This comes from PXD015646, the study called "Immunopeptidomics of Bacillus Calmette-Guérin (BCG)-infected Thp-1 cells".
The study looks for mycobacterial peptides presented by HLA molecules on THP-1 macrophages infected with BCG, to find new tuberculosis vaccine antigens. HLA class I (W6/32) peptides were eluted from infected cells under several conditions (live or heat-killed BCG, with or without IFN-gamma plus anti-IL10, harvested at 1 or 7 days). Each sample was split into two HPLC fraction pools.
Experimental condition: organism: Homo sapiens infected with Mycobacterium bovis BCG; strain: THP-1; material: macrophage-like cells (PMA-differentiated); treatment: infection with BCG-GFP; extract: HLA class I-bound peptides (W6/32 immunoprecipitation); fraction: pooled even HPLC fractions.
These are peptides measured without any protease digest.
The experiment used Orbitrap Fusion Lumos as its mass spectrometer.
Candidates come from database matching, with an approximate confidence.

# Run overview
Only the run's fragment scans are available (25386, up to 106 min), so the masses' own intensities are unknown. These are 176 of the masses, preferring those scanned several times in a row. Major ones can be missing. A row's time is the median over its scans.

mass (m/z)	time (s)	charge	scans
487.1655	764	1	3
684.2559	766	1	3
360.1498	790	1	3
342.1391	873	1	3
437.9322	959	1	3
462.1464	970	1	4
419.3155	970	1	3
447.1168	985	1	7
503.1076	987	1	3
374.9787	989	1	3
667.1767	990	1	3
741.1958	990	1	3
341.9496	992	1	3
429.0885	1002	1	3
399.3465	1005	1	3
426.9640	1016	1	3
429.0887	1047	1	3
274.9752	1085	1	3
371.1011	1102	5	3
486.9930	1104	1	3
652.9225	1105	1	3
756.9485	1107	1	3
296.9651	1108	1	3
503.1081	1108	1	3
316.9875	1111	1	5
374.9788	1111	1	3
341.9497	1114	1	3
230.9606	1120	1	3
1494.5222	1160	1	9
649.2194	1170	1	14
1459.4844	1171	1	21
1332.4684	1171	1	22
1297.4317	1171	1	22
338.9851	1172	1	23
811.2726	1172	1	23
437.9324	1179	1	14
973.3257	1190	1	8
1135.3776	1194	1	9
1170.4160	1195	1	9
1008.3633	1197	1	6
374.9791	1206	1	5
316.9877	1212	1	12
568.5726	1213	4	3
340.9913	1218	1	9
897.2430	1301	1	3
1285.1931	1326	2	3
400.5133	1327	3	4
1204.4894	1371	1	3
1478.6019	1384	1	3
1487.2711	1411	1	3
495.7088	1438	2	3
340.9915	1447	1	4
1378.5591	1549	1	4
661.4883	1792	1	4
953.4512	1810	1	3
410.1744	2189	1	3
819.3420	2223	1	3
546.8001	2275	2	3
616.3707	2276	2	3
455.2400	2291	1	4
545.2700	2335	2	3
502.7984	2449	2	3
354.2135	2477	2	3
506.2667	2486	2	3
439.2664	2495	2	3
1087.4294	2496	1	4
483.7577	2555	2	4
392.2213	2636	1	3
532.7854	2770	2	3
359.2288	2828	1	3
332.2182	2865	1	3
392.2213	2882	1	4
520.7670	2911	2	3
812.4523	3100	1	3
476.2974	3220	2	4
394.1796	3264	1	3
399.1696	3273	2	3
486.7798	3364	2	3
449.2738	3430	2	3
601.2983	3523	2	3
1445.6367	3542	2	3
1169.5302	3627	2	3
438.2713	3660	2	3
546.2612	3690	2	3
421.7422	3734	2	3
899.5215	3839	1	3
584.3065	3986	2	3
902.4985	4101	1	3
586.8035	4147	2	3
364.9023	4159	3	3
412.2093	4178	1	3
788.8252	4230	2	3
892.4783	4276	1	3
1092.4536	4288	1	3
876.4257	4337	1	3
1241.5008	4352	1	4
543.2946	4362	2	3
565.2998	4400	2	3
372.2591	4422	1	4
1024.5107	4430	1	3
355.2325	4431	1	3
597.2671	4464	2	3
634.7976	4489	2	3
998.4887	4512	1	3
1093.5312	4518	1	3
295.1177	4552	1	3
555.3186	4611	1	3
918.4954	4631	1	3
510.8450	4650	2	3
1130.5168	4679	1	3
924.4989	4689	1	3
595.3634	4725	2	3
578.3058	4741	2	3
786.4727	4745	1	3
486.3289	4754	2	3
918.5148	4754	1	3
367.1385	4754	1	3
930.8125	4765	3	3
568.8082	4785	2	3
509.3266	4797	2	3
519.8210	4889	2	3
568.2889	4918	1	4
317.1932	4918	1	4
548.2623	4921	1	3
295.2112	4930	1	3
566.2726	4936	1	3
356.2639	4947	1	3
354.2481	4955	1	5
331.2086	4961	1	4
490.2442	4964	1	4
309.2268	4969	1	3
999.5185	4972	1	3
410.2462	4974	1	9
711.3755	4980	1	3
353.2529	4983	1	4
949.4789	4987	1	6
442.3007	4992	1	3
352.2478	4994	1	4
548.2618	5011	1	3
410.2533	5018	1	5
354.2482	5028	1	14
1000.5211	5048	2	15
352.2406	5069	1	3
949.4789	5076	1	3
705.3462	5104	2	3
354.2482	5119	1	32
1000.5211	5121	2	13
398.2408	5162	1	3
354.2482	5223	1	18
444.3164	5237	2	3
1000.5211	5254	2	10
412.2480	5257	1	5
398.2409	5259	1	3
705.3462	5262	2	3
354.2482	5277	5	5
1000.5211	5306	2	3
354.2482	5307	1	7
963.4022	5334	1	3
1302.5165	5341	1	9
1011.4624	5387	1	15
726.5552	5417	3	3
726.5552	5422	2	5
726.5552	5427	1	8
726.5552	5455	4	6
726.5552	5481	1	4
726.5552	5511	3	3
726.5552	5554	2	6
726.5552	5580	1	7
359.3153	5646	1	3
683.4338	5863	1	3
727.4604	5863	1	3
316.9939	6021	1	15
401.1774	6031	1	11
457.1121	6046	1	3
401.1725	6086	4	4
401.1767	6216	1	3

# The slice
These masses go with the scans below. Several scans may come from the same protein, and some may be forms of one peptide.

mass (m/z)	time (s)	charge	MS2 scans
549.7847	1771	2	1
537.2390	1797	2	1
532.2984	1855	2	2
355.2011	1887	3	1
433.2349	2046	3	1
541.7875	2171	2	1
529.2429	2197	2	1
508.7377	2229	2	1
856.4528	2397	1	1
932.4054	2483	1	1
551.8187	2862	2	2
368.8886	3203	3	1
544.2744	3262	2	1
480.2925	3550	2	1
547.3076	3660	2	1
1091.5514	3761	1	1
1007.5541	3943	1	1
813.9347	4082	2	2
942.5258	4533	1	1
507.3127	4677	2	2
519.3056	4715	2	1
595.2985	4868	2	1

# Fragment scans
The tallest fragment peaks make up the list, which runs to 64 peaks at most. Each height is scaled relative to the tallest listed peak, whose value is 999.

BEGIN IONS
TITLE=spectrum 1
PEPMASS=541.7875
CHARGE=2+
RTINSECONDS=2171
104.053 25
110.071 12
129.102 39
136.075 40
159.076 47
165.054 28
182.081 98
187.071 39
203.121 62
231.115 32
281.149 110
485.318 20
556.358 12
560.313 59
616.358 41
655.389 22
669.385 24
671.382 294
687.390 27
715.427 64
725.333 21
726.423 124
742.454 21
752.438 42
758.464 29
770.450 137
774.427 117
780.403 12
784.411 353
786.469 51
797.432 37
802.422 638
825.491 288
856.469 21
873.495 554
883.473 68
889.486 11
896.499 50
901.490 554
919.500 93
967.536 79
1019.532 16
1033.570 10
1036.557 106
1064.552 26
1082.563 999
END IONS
Ion assignments: 182.081 [y1], 281.149 [y2], 797.432 [y6], 896.499 [y7], 967.536 [y8], 187.071 [b2], 671.382 [b6], 802.422 [b7], 901.490 [b8], 780.403 [y6-NH3], 784.411 [b7-H2O], 883.473 [b8-H2O], 159.076 [a2], 774.427 [a7], 873.495 [a8], 1082.563 [precursor], 203.121 [int(MV-CO)], 231.115 [int(MV)], 485.318 [int(VRTK)], 104.053 [immonium M], 136.075 [immonium Y]
Top candidate: DAVRTKMVY (99%)
Source protein: Eukaryotic translation initiation factor 3 subunit M (EIF3M, Q7L2H7, Homo sapiens)

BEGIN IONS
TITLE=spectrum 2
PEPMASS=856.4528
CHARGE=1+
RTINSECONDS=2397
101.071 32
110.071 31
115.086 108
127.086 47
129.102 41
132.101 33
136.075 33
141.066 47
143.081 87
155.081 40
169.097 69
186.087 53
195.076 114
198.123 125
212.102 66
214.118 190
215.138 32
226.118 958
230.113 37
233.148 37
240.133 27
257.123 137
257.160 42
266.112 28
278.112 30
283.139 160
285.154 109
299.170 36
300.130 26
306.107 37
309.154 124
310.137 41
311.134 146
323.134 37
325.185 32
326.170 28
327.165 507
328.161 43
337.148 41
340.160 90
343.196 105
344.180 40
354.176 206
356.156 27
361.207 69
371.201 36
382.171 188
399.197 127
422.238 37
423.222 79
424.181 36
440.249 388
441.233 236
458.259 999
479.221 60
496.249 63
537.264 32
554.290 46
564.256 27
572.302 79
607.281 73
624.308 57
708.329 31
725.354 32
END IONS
Ion assignments: 132.101 [y1], 233.148 [y2], 361.207 [y3], 458.259 [y4], 572.302 [y5], 143.081 [b2], 214.118 [b3], 285.154 [b4], 399.197 [b5], 496.249 [b6], 624.308 [b7], 725.354 [b8], 215.138 [y2-H2O], 343.196 [y3-H2O], 440.249 [y4-H2O], 441.233 [y4-NH3], 554.290 [y5-H2O], 382.171 [b5-NH3], 479.221 [b6-NH3], 607.281 [b7-NH3], 708.329 [b8-NH3], 115.086 [a2], 257.160 [a4], 371.201 [a5], 186.087 [int(AN)], 198.123 [int(PQ-CO)], 212.102 [int(NP)], 226.118 [int(PQ)], 230.113 [int(QT)], 257.123 [int(AAN)], 283.139 [int(ANP)], 309.154 [int(PQT-H2O)], 327.165 [int(PQT)], 328.161 [int(AAAN)], 340.160 [int(NPQ)], 354.176 [int(AANP)], 101.071 [immonium Q]
Top candidate: AAAANPQTL (99%)
Source protein: Probable JmjC domain-containing histone demethylation protein 2C (JMJD1C, Q15652, Homo sapiens)

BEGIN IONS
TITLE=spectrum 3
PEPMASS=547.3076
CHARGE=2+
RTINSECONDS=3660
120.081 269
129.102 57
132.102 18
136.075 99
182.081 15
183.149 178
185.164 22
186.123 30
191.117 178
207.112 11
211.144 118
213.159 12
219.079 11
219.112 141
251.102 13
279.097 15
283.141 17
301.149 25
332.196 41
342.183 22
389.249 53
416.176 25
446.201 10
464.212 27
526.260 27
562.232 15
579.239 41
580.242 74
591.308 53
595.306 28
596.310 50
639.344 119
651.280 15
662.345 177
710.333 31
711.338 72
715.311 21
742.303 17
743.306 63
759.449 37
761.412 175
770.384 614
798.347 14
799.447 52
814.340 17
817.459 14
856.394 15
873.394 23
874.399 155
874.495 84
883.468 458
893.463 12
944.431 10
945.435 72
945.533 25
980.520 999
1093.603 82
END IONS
Ion assignments: 182.081 [y1], 526.260 [y4], 639.344 [y5], 770.384 [y6], 883.468 [y7], 980.520 [y8], 211.144 [b2], 183.149 [a2], 1093.603 [precursor], 342.183 [int(PIM)], 136.075 [immonium Y]
Top candidate: IPIMLRSTY (99%)
Source protein: DNA-directed RNA polymerase II subunit RPB2 (POLR2B, P30876, Homo sapiens)
Further peaks fit a co-eluting peptide: FAYDGKDYL/2 at m/z 546.26, with 132.102 [y1], 219.112 [b2], 595.306 [y5], 710.333 [y6], 873.394 [y7], 944.431 [y8]

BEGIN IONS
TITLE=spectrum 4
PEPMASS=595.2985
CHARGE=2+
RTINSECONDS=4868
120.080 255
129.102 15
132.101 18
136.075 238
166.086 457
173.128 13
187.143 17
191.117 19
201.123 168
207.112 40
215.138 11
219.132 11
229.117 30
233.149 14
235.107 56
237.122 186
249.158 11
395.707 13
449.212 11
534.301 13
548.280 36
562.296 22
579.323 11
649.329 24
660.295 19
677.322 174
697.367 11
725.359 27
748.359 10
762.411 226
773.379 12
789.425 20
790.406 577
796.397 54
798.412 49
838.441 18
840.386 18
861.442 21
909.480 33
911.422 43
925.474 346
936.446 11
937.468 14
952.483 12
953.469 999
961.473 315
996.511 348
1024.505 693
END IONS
Ion assignments: 166.086 [y1], 237.122 [y2], 798.412 [y6], 961.473 [y7], 229.117 [b2], 548.280 [b4], 677.322 [b5], 790.406 [b6], 395.707 [b6(2+)], 953.469 [b7], 1024.505 [b8], 660.295 [b5-NH3], 773.379 [b6-NH3], 936.446 [b7-NH3], 201.123 [a2], 649.329 [a5], 762.411 [a6], 925.474 [a7], 996.511 [a8], 207.112 [int(YA-CO)], 235.107 [int(YA)], 449.212 [int(YRE)], 562.296 [int(IYRE)], 120.080 [immonium F], 136.075 [immonium Y]
Top candidate: DIYRELYAF (99%)
Source protein: TAF6-like RNA polymerase II p300/CBP-associated factor-associated factor 65 kDa subunit 6L (TAF6L, Q9Y6J9, Homo sapiens)

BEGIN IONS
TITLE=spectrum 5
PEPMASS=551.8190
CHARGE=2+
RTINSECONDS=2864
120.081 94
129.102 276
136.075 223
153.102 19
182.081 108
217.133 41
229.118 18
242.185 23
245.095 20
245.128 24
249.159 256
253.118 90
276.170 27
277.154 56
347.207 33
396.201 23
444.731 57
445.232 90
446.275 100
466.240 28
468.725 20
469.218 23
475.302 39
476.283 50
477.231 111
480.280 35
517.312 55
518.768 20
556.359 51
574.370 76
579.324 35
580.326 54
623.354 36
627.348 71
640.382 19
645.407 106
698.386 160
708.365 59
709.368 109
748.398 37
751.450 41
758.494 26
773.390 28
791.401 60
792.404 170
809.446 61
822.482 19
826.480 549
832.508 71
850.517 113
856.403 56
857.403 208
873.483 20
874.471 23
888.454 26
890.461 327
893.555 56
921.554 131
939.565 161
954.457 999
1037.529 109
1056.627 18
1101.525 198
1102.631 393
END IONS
Ion assignments: 182.081 [y1], 253.118 [y2], 480.280 [y4], 627.348 [y5], 698.386 [y6], 826.480 [y7], 939.565 [y8], 277.154 [b2], 476.283 [b4], 623.354 [b5], 751.450 [b6], 850.517 [b7], 921.554 [b8], 809.446 [y7-NH3], 832.508 [b7-H2O], 249.159 [a2], 893.555 [a8], 1102.631 [precursor], 347.207 [int(KAF)], 446.275 [int(AFKV)], 475.302 [int(KAFK)], 120.081 [immonium F], 136.075 [immonium Y]
Top candidate: YLKAFKVAY (99%)
Source protein: Lactadherin (MFGE8, Q08431, Homo sapiens)

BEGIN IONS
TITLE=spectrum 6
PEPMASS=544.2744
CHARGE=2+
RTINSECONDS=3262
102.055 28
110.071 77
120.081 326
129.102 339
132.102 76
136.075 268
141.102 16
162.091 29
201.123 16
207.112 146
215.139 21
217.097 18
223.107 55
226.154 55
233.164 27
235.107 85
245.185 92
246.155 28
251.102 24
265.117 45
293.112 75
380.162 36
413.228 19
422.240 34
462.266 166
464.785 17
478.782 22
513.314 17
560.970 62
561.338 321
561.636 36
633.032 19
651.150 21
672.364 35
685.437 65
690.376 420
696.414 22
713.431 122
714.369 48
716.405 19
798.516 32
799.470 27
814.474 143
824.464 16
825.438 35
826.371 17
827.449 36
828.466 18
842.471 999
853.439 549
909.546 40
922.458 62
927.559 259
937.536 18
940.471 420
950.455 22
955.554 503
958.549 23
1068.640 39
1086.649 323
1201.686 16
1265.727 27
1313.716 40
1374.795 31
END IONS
Ion assignments: 132.102 [y1], 462.266 [y4], 561.338 [y5], 690.376 [y6], 853.439 [y7], 940.471 [y8], 235.107 [b2], 201.123 [y2-H2O], 672.364 [y6-H2O], 922.458 [y8-H2O], 217.097 [b2-H2O], 380.162 [b3-H2O], 207.112 [a2], 223.107 [int(SY-CO)], 251.102 [int(SY)], 265.117 [int(YE-CO)], 293.112 [int(YE)], 102.055 [immonium E], 120.081 [immonium F], 136.075 [immonium Y]
Top candidate: FSYEVSRSL (99%)
Source protein: Translation factor GUF1, mitochondrial (GUF1, Q8N442, Homo sapiens)

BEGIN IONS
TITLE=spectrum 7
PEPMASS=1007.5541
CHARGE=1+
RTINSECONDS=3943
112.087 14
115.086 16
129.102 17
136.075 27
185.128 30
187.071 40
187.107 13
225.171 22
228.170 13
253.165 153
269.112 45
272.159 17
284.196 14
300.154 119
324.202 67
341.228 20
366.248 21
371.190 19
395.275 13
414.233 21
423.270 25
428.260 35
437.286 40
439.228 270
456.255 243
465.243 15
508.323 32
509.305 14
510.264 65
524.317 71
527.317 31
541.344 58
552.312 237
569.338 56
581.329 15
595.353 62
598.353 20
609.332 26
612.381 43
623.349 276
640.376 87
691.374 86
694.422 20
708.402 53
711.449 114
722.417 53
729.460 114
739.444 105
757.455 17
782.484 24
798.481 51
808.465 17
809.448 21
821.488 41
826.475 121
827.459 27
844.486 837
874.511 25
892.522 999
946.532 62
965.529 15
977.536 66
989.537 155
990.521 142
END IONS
Ion assignments: 269.112 [y2], 708.402 [y6], 821.488 [y7], 892.522 [y8], 187.071 [b2], 300.154 [b3], 456.255 [b4], 569.338 [b5], 640.376 [b6], 739.444 [b7], 826.475 [b8], 691.374 [y6-NH3], 874.511 [y8-H2O], 439.228 [b4-NH3], 623.349 [b6-NH3], 722.417 [b7-NH3], 808.465 [b8-H2O], 809.448 [b8-NH3], 272.159 [a3], 428.260 [a4], 541.344 [a5], 612.381 [a6], 711.449 [a7], 798.481 [a8], 989.537 [precursor-H2O], 990.521 [precursor-NH3], 185.128 [int(AI)], 187.107 [int(VS)], 284.196 [int(LAV)], 341.228 [int(AIR)], 112.087 [immonium R-NH3], 136.075 [immonium Y]
Top candidate: DAIRLAVSY (99%)
Source protein: Rab-like protein 2A (RABL2A, Q9UBK7, Homo sapiens) (or a close relative)

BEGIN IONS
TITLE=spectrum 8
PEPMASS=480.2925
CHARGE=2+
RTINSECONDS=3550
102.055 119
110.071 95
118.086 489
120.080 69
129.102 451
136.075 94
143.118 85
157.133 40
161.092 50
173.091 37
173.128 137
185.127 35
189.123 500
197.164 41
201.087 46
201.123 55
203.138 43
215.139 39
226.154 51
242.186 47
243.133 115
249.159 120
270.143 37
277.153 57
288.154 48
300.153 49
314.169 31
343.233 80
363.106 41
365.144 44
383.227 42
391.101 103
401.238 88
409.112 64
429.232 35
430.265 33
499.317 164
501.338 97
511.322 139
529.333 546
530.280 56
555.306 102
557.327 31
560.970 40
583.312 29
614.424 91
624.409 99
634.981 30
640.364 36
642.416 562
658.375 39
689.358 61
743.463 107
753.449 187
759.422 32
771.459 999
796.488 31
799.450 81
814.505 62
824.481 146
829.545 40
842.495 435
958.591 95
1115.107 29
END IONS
Ion assignments: 118.086 [y1], 189.123 [y2], 242.186 [b2], 343.233 [b3], 430.265 [b4], 529.333 [b5], 642.416 [b6], 771.459 [b7], 842.495 [b8], 300.153 [y3-H2O], 511.322 [b5-H2O], 624.409 [b6-H2O], 753.449 [b7-H2O], 824.481 [b8-H2O], 501.338 [a5], 614.424 [a6], 743.463 [a7], 814.505 [a8], 173.091 [int(EA-CO)], 201.087 [int(EA)], 215.139 [int(LT)], 243.133 [int(LE)], 270.143 [int(TSV-H2O)], 288.154 [int(TSV)], 314.169 [int(LEA)], 401.238 [int(LTSV)], 429.232 [int(SVLE)], 102.055 [immonium E]
Top candidate: KLTSVLEAV (99%)
Source protein: Phospholipid-transporting ATPase ID (ATP8B2, P98198, Homo sapiens)

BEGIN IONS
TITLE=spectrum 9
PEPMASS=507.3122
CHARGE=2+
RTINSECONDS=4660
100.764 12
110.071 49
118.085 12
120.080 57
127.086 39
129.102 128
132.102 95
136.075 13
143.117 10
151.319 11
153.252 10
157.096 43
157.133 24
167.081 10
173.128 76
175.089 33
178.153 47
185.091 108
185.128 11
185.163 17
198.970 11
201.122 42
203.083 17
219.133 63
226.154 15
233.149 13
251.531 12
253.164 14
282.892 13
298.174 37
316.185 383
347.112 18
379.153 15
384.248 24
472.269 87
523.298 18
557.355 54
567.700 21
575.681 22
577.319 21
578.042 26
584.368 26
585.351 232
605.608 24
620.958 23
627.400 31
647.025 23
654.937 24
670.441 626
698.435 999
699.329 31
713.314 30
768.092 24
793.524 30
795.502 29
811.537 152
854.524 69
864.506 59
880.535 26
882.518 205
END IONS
Ion assignments: 132.102 [y1], 219.133 [y2], 316.185 [y3], 811.537 [y7], 203.083 [b2], 472.269 [b4], 585.351 [b5], 698.435 [b6], 882.518 [b8], 201.122 [y2-H2O], 298.174 [y3-H2O], 793.524 [y7-H2O], 864.506 [b8-H2O], 175.089 [a2], 557.355 [a5], 670.441 [a6], 854.524 [a8], 157.096 [int(PS-CO)], 167.081 [int(PS-H2O)], 185.091 [int(PS)]
Top candidate: AMLRLIPSL (99%)
Source protein: Cytoplasmic dynein 1 heavy chain 1 (DYNC1H1, Q14204, Homo sapiens)

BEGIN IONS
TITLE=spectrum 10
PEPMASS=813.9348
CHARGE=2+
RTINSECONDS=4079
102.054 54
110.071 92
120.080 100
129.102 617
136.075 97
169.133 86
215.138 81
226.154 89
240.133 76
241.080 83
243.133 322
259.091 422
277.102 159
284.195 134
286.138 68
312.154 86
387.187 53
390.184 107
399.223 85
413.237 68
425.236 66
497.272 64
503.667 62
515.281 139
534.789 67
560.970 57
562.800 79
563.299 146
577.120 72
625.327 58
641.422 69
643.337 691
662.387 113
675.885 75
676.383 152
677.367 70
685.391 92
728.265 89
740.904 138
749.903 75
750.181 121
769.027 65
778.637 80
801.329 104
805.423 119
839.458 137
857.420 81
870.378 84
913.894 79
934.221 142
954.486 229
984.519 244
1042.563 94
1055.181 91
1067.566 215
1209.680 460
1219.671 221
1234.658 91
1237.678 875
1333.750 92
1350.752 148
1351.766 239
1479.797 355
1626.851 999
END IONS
Ion assignments: 277.102 [y2], 390.184 [y3], 984.519 [y9], 259.091 [b2], 387.187 [b3], 515.281 [b4], 643.337 [b5], 839.458 [b7], 954.486 [b8], 1067.566 [b9], 562.800 [b10(2+)], 1237.678 [b11], 1350.752 [b12], 675.885 [b12(2+)], 1479.797 [b13], 676.383 [y12-NH3(2+)], 740.904 [y13-NH3(2+)], 241.080 [b2-H2O], 497.272 [b4-H2O], 625.327 [b5-H2O], 1219.671 [b11-H2O], 102.054 [a1], 1209.680 [a11], 805.423 [precursor-NH3(2+)], 1626.851 [precursor], 215.138 [int(LE-CO)], 243.133 [int(LE)], 284.195 [int(LGL)], 286.138 [int(DLG)], 312.154 [int(PVD)], 399.223 [int(DLGL)], 413.237 [int(GLLE)], 425.236 [int(PVDL)], 1351.766 [b12 isotope]
Top candidate: [Acetyl]-SEKKQPVDLGLLEE (99%)
Source protein: 26S proteasome complex subunit SEM1 (SEM1, P60896, Homo sapiens)

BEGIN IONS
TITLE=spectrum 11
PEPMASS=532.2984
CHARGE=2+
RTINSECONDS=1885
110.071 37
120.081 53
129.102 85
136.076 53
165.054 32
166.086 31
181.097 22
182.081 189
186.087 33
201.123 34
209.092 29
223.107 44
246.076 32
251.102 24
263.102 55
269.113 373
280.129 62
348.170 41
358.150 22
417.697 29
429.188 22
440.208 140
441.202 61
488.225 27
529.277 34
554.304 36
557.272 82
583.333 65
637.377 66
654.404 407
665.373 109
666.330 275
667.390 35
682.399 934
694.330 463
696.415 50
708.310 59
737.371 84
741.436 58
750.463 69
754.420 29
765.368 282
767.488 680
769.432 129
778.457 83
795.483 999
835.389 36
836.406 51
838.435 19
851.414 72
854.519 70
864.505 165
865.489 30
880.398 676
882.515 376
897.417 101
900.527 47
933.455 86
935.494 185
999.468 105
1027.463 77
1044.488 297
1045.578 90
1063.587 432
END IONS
Ion assignments: 182.081 [y1], 269.113 [y2], 838.435 [y7], 935.494 [y8], 583.333 [b5], 682.399 [b6], 795.483 [b7], 882.515 [b8], 251.102 [y2-H2O], 665.373 [b6-NH3], 778.457 [b7-NH3], 864.505 [b8-H2O], 865.489 [b8-NH3], 654.404 [a6], 767.488 [a7], 854.519 [a8], 1063.587 [precursor], 554.304 [int(PRSNV)], 667.390 [int(PRSNVI)], 136.076 [immonium Y]
Top candidate: KPRSNVISY (99%)
Source protein: Homeodomain-interacting protein kinase 1 (HIPK1, Q86Z02, Homo sapiens)
Further peaks fit a co-eluting peptide: EPKGYHANF/2 at m/z 531.75, with 166.086 [y1], 280.129 [y2], 488.225 [y4], 708.310 [y6], 836.406 [y7], 897.417 [b8], 933.455 [y8]

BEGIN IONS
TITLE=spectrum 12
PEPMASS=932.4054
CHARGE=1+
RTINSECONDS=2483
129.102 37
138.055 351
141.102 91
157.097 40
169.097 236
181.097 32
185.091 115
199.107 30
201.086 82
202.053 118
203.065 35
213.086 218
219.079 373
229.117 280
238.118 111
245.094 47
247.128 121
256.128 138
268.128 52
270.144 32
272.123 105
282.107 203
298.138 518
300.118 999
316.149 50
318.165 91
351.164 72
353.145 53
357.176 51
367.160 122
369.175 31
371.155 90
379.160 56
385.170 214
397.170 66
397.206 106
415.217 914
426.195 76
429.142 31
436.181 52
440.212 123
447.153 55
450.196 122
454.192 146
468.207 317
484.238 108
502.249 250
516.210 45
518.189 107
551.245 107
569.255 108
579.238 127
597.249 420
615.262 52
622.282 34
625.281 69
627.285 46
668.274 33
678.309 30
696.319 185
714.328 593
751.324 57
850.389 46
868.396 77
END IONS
Ion assignments: 247.128 [y2], 318.165 [y3], 415.217 [y4], 502.249 [y5], 714.328 [y7], 219.079 [b2], 518.189 [b5], 229.117 [y2-H2O], 397.206 [y4-H2O], 484.238 [y5-H2O], 696.319 [y7-H2O], 367.160 [b4-CH4SO], 454.192 [b5-CH4SO], 551.245 [b6-CH4SO], 622.282 [b7-CH4SO], 668.274 [b7-H2O], 751.324 [b8-CH4SO], 868.396 [precursor-CH4SO], 238.118 [int(SPA-H2O)], 256.128 [int(SPA)], 282.107 [int(PDS-H2O)], 298.138 [int(PAE)], 300.118 [int(PDS)], 371.155 [int(DSPA)], 385.170 [int(SPAE)], 397.170 [int(PDSP)], 447.153 [int(M[Oxidation]PDS)], 468.207 [int(PDSPA)], 597.249 [int(PDSPAE)]
Top candidate: AM[Oxidation]PDSPAEV (99%)
Source protein: Protein CBFA2T3 (CBFA2T3, O75081, Homo sapiens)

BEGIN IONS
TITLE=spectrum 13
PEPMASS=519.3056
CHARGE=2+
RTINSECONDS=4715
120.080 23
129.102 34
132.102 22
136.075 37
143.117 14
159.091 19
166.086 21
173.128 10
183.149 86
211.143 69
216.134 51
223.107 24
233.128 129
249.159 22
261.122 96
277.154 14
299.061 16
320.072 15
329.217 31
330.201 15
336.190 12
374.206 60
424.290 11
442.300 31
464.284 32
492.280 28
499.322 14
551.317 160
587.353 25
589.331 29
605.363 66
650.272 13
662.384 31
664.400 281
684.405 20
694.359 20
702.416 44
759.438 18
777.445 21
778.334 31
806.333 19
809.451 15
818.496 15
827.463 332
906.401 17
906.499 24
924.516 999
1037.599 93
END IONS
Ion assignments: 166.086 [y1], 223.107 [y2], 336.190 [y3], 464.284 [y4], 551.317 [y5], 664.400 [y6], 827.463 [y7], 924.516 [y8], 211.143 [b2], 374.206 [b3], 702.416 [b6], 809.451 [y7-H2O], 906.499 [y8-H2O], 684.405 [b6-H2O], 183.149 [a2], 1037.599 [precursor], 216.134 [int(SK)], 233.128 [int(PY-CO)], 249.159 [int(YL-CO)], 261.122 [int(PY)], 277.154 [int(YL)], 329.217 [int(LSK)], 442.300 [int(LSKL)], 492.280 [int(YLSK)], 589.331 [int(PYLSK)], 120.080 [immonium F], 136.075 [immonium Y]
Top candidate: LPYLSKLGF (99%)
Source protein: Iron-responsive element-binding protein 2 (IREB2, P48200, Homo sapiens)

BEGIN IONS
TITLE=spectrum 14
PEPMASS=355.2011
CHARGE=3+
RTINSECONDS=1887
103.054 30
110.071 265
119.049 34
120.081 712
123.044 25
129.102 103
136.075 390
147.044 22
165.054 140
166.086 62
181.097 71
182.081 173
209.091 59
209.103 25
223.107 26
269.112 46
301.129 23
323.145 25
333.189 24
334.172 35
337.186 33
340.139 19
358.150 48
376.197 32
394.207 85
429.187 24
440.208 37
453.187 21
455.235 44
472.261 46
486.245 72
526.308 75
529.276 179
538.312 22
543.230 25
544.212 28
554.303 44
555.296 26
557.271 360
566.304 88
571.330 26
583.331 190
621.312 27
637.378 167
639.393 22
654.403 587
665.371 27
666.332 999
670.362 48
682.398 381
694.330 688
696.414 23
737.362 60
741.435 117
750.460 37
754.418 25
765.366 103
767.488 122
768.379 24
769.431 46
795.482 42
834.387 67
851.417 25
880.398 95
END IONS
Same neutral mass as scan 11, at another charge and at about the same time. The peaks in common include that scan's b5, b6, b7, y1 and y2.
Ion assignments: 182.081 [y1], 269.112 [y2], 583.331 [b5], 682.398 [b6], 795.482 [b7], 566.304 [b5-NH3], 665.371 [b6-NH3], 333.189 [b6-NH3(2+)], 654.403 [a6], 767.488 [a7], 136.075 [immonium Y]
Top candidate: KPRSNVISY (99%)
Source protein: Homeodomain-interacting protein kinase 1 (HIPK1, Q86Z02, Homo sapiens)

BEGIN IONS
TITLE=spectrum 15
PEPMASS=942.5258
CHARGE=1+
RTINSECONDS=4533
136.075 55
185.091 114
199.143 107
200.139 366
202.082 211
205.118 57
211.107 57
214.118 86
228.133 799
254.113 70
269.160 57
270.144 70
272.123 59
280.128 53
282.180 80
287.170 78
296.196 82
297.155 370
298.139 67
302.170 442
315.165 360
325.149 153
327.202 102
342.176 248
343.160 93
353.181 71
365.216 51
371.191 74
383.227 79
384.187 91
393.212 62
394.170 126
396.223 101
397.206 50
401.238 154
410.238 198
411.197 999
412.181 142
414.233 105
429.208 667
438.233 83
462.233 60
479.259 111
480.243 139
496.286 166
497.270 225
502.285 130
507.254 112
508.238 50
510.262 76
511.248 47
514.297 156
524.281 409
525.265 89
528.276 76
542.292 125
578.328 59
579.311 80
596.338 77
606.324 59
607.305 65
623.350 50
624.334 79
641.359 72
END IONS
Ion assignments: 205.118 [y2], 302.170 [y3], 401.238 [y4], 228.133 [b2], 342.176 [b3], 429.208 [b4], 542.292 [b5], 641.359 [b6], 383.227 [y4-H2O], 411.197 [b4-H2O], 412.181 [b4-NH3], 524.281 [b5-H2O], 525.265 [b5-NH3], 623.350 [b6-H2O], 624.334 [b6-NH3], 200.139 [a2], 514.297 [a5], 185.091 [int(PS)], 202.082 [int(NS)], 297.155 [int(LNS-H2O)], 315.165 [int(LNS)], 414.233 [int(NSIV)]
Top candidate: NLNSIVPSV (98%)
Source protein: Iron-responsive element-binding protein 2 (IREB2, P48200, Homo sapiens)

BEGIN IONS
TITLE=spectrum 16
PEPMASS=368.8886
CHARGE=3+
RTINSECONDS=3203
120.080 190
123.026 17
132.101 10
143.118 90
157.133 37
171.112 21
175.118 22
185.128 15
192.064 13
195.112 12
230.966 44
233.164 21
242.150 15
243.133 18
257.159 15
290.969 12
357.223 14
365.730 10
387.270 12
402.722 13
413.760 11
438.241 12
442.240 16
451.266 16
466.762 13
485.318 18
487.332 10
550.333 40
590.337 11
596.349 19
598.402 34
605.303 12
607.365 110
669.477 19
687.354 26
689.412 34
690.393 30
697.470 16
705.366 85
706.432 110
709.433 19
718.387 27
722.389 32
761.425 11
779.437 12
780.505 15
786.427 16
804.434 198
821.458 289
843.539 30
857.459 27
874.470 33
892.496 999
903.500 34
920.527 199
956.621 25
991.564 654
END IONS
Ion assignments: 387.270 [y3], 550.333 [y4], 706.432 [y5], 821.458 [y6], 920.527 [y7], 991.564 [y8], 185.128 [b2], 718.387 [b6], 257.159 [y2-NH3], 689.412 [y5-NH3], 804.434 [y6-NH3], 402.722 [y6-NH3(2+)], 903.500 [y7-NH3], 157.133 [a2], 690.393 [a6], 143.118 [int(AV-CO)], 171.112 [int(AV)], 442.240 [int(AVDR)]
Top candidate: IAVDRYLRV (99%)
Source protein: Adenosine receptor A3 (ADORA3, P0DMS8, Homo sapiens) (or a close relative)

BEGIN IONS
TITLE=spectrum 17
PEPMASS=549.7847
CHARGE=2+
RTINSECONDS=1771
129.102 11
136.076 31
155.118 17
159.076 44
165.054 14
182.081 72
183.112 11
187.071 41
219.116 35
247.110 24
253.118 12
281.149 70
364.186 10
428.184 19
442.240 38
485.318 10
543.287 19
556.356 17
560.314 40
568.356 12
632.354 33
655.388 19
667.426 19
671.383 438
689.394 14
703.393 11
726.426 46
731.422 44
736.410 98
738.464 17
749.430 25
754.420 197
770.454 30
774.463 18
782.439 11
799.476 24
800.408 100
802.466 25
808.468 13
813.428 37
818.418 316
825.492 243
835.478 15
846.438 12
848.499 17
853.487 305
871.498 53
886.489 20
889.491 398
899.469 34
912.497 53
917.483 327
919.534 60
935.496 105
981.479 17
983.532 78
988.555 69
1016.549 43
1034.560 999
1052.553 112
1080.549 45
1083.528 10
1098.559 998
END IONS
Compared with scan 1, the neutral mass is about 15.99 Da heavier. Shared peaks include that scan's b2, b6, y1 and y2. Shifted by that mass: scan 1's b7 to 818.418, b8 to 917.483, y6 to 813.428, y7 to 912.497, y8 to 983.532.
Ion assignments: 182.081 [y1], 281.149 [y2], 428.184 [y3], 813.428 [y6], 912.497 [y7], 983.532 [y8], 187.071 [b2], 442.240 [b4], 543.287 [b5], 671.383 [b6], 818.418 [b7], 917.483 [b8], 364.186 [y3-CH4SO], 749.430 [y6-CH4SO], 848.499 [y7-CH4SO], 919.534 [y8-CH4SO], 754.420 [b7-CH4SO], 800.408 [b7-H2O], 853.487 [b8-CH4SO], 899.469 [b8-H2O], 159.076 [a2], 889.491 [a8], 1098.559 [precursor], 485.318 [int(VRTK)], 136.076 [immonium Y]
Top candidate: DAVRTKM[Oxidation]VY (99%)
Source protein: Eukaryotic translation initiation factor 3 subunit M (EIF3M, Q7L2H7, Homo sapiens)

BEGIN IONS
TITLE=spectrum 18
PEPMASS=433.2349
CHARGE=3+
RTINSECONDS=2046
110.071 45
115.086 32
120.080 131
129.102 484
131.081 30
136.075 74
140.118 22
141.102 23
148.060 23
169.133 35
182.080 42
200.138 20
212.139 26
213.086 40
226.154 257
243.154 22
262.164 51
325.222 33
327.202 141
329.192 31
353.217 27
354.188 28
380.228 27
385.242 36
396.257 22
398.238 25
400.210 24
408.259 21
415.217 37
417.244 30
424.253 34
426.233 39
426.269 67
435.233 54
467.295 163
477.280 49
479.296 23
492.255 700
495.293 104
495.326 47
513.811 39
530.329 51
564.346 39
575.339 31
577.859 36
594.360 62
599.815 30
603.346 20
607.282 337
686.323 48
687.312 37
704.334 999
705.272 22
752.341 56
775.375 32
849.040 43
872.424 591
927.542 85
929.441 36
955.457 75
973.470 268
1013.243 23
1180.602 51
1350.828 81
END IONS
Ion assignments: 182.080 [y1], 435.233 [y3], 492.255 [y4], 607.282 [y5], 704.334 [y6], 775.375 [y7], 872.424 [y8], 973.470 [y9], 599.815 [y11(2+)], 400.210 [y11(3+)], 325.222 [b3], 426.269 [b4], 262.164 [b5(2+)], 594.360 [b6], 686.323 [y6-H2O], 687.312 [y6-NH3], 955.457 [y9-H2O], 1180.602 [y11-H2O], 408.259 [b4-H2O], 169.133 [a2], 213.086 [int(PD)], 226.154 [int(PK)], 327.202 [int(PKT)], 398.238 [int(KTPA)], 424.253 [int(PKTP)], 495.293 [int(PKTPA)], 136.075 [immonium Y]
Top candidate: VPKTPAPDGPRY (99%)
Source protein: Patatin-like phospholipase domain-containing protein 6 (PNPLA6, Q8IY17, Homo sapiens)

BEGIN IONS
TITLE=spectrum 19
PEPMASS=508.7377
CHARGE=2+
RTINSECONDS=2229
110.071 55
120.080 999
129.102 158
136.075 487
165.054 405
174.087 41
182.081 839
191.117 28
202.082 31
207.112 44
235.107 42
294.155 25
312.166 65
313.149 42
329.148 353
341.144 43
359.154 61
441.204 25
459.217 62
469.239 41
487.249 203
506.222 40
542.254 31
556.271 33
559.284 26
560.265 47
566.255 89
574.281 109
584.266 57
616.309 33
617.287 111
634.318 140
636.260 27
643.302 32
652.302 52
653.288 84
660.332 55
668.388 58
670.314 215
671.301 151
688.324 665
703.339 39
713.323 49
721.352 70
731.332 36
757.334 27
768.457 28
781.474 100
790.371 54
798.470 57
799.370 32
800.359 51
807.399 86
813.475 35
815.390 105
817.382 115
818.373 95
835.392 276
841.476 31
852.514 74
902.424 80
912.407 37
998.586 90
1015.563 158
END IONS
Ion assignments: 182.081 [y1], 329.148 [y2], 815.390 [y7], 902.424 [y8], 202.082 [b2], 459.217 [b4], 560.265 [b5], 617.287 [b6], 688.324 [b7], 835.392 [b8], 312.166 [b3-H2O], 313.149 [b3-NH3], 441.204 [b4-H2O], 542.254 [b5-H2O], 670.314 [b7-H2O], 671.301 [b7-NH3], 817.382 [b8-H2O], 818.373 [b8-NH3], 174.087 [a2], 660.332 [a7], 807.399 [a8], 359.154 [int(ETGA)], 120.080 [immonium F], 136.075 [immonium Y]
Top candidate: NSKETGAFY (99%)
Source protein: Adenosine receptor A3 (ADORA3, P0DMS8, Homo sapiens)

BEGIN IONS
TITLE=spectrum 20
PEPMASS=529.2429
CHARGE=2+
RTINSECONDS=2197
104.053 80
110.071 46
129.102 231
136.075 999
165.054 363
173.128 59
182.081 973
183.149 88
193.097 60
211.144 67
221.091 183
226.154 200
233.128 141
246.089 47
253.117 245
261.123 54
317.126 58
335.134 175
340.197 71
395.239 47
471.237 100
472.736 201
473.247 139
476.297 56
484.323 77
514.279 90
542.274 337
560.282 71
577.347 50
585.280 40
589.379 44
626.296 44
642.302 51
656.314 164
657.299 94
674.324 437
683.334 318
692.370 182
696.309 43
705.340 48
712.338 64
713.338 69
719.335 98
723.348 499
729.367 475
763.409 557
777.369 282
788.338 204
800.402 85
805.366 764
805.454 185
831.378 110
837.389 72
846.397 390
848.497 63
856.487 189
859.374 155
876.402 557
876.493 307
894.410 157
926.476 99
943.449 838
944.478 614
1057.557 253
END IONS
Ion assignments: 182.081 [y1], 253.117 [y2], 626.296 [y5], 723.348 [y6], 837.389 [y7], 894.410 [y8], 221.091 [b2], 335.134 [b3], 560.282 [b5], 674.324 [b6], 805.366 [b7], 876.402 [b8], 317.126 [b3-H2O], 542.274 [b5-H2O], 656.314 [b6-H2O], 657.299 [b6-NH3], 788.338 [b7-NH3], 859.374 [b8-NH3], 193.097 [a2], 777.369 [a7], 226.154 [int(PK)], 246.089 [int(NM)], 340.197 [int(NPK)], 471.237 [int(PKNM)], 104.053 [immonium M], 136.075 [immonium Y]
Top candidate: YGNPKNMAY (99%)
Source protein: Protein FAM168A (FAM168A, Q92567, Homo sapiens)
Further peaks fit a co-eluting peptide: IPKHLTDAY/2 at m/z 529.29, with 211.144 [b2], 476.297 [b4], 589.379 [b5], 719.335 [y6], 805.454 [b7], 876.493 [b8], 944.478 [y8]

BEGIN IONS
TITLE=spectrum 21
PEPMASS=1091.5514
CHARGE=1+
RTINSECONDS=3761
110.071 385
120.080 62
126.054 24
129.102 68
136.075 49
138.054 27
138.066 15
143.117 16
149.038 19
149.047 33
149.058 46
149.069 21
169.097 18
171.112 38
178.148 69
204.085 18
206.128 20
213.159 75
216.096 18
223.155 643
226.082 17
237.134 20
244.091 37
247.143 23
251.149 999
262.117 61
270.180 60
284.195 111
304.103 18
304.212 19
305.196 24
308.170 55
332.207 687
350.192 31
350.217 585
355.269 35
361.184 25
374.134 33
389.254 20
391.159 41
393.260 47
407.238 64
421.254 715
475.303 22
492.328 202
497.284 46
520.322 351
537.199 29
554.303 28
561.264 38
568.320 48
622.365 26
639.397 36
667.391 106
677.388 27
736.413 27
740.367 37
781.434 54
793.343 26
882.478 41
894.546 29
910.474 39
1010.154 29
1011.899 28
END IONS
Ion assignments: 251.149 [b2], 350.217 [b3], 421.254 [b4], 520.322 [b5], 667.391 [b6], 781.434 [b7], 910.474 [b8], 223.155 [a2], 393.260 [a4], 492.328 [a5], 639.397 [a6], 882.478 [a8], 143.117 [int(VA-CO)], 171.112 [int(VA)], 213.159 [int(LV)], 216.096 [int(NE-CO)], 226.082 [int(NE-H2O)], 244.091 [int(NE)], 247.143 [int(VF)], 262.117 [int(FN)], 270.180 [int(VAV)], 284.195 [int(LVA)], 361.184 [int(VFN)], 391.159 [int(FNE)], 110.071 [immonium H], 120.080 [immonium F], 136.075 [immonium Y]
Top candidate: HLVAVFNEY (99%)
Source protein: Annexin A11 (ANXA11, P50995, Homo sapiens)

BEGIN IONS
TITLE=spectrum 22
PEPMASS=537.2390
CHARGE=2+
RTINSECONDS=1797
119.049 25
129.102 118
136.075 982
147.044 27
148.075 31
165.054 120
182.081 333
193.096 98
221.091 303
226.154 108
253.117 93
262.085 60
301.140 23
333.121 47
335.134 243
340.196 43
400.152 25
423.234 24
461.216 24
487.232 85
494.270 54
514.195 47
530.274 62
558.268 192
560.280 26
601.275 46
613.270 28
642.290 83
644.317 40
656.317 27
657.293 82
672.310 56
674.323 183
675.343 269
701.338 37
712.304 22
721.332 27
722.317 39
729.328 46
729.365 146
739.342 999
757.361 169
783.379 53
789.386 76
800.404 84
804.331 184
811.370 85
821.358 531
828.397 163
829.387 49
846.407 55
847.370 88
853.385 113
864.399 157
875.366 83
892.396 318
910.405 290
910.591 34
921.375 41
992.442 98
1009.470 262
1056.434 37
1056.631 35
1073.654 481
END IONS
Compared with scan 20, this peptide measures about 15.99 Da heavier. The peaks in common include scan 20's b2, b3, b5, b6, y1 and y2. Shifted by that mass: that scan's b7 to 821.358, b8 to 892.396, y5 to 642.290, y6 to 739.342, y7 to 853.385.
Ion assignments: 182.081 [y1], 253.117 [y2], 400.152 [y3], 514.195 [y4], 642.290 [y5], 739.342 [y6], 853.385 [y7], 910.405 [y8], 221.091 [b2], 335.134 [b3], 560.280 [b5], 674.323 [b6], 821.358 [b7], 892.396 [b8], 675.343 [y6-CH4SO], 722.317 [y6-NH3], 789.386 [y7-CH4SO], 846.407 [y8-CH4SO], 656.317 [b6-H2O], 657.293 [b6-NH3], 757.361 [b7-CH4SO], 804.331 [b7-NH3], 828.397 [b8-CH4SO], 875.366 [b8-NH3], 193.096 [a2], 864.399 [a8], 226.154 [int(PK)], 262.085 [int(NM[Oxidation])], 333.121 [int(NM[Oxidation]A)], 340.196 [int(NPK)], 461.216 [int(KNM[Oxidation]A)], 487.232 [int(PKNM[Oxidation])], 558.268 [int(PKNM[Oxidation]A)], 136.075 [immonium Y]
Top candidate: YGNPKNM[Oxidation]AY (99%)
Source protein: Protein FAM168A (FAM168A, Q92567, Homo sapiens)

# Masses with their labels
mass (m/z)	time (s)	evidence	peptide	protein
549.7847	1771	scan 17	DAVRTKM[Oxidation]VY	EIF3M
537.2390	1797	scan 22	YGNPKNM[Oxidation]AY	FAM168A
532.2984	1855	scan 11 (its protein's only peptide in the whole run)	KPRSNVISY	HIPK1 (rests on one peptide)
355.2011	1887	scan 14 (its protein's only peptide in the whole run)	KPRSNVISY	HIPK1 (rests on one peptide)
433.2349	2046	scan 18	VPKTPAPDGPRY	PNPLA6
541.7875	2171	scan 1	DAVRTKMVY	EIF3M
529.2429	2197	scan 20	YGNPKNMAY	FAM168A
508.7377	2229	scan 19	NSKETGAFY	ADORA3
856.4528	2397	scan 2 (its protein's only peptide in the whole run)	AAAANPQTL	JMJD1C (rests on one peptide)
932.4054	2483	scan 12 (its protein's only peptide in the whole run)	AM[Oxidation]PDSPAEV	CBFA2T3 (rests on one peptide)
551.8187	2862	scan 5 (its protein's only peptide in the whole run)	YLKAFKVAY	MFGE8 (rests on one peptide)
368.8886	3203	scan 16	IAVDRYLRV	ADORA3 (or a close relative)
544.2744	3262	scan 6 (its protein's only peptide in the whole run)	FSYEVSRSL	GUF1 (rests on one peptide)
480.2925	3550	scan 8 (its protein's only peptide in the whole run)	KLTSVLEAV	ATP8B2 (rests on one peptide)
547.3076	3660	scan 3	IPIMLRSTY	POLR2B
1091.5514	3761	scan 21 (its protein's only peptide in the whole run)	HLVAVFNEY	ANXA11 (rests on one peptide)
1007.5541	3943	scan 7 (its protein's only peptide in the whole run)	DAIRLAVSY	RABL2A (or a close relative) (rests on one peptide)
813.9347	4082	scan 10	[Acetyl]-SEKKQPVDLGLLEE	SEM1
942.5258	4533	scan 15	NLNSIVPSV	IREB2
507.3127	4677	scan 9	AMLRLIPSL	DYNC1H1
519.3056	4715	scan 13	LPYLSKLGF	IREB2
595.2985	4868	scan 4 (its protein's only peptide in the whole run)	DIYRELYAF	TAF6L (rests on one peptide)

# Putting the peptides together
- Scans 13 and 15: 2 peptides of Iron-responsive element-binding protein 2 (IREB2, P48200, Homo sapiens). These scans cover residues 437-445 and 563-571 of its 963 residues.
- Scans 16 and 19: 2 peptides of Adenosine receptor A3 (ADORA3, P0DMS8, Homo sapiens). These scans cover residues 104-112 and 214-222 of its 318 residues. 1 of the peptides could also come from a close relative.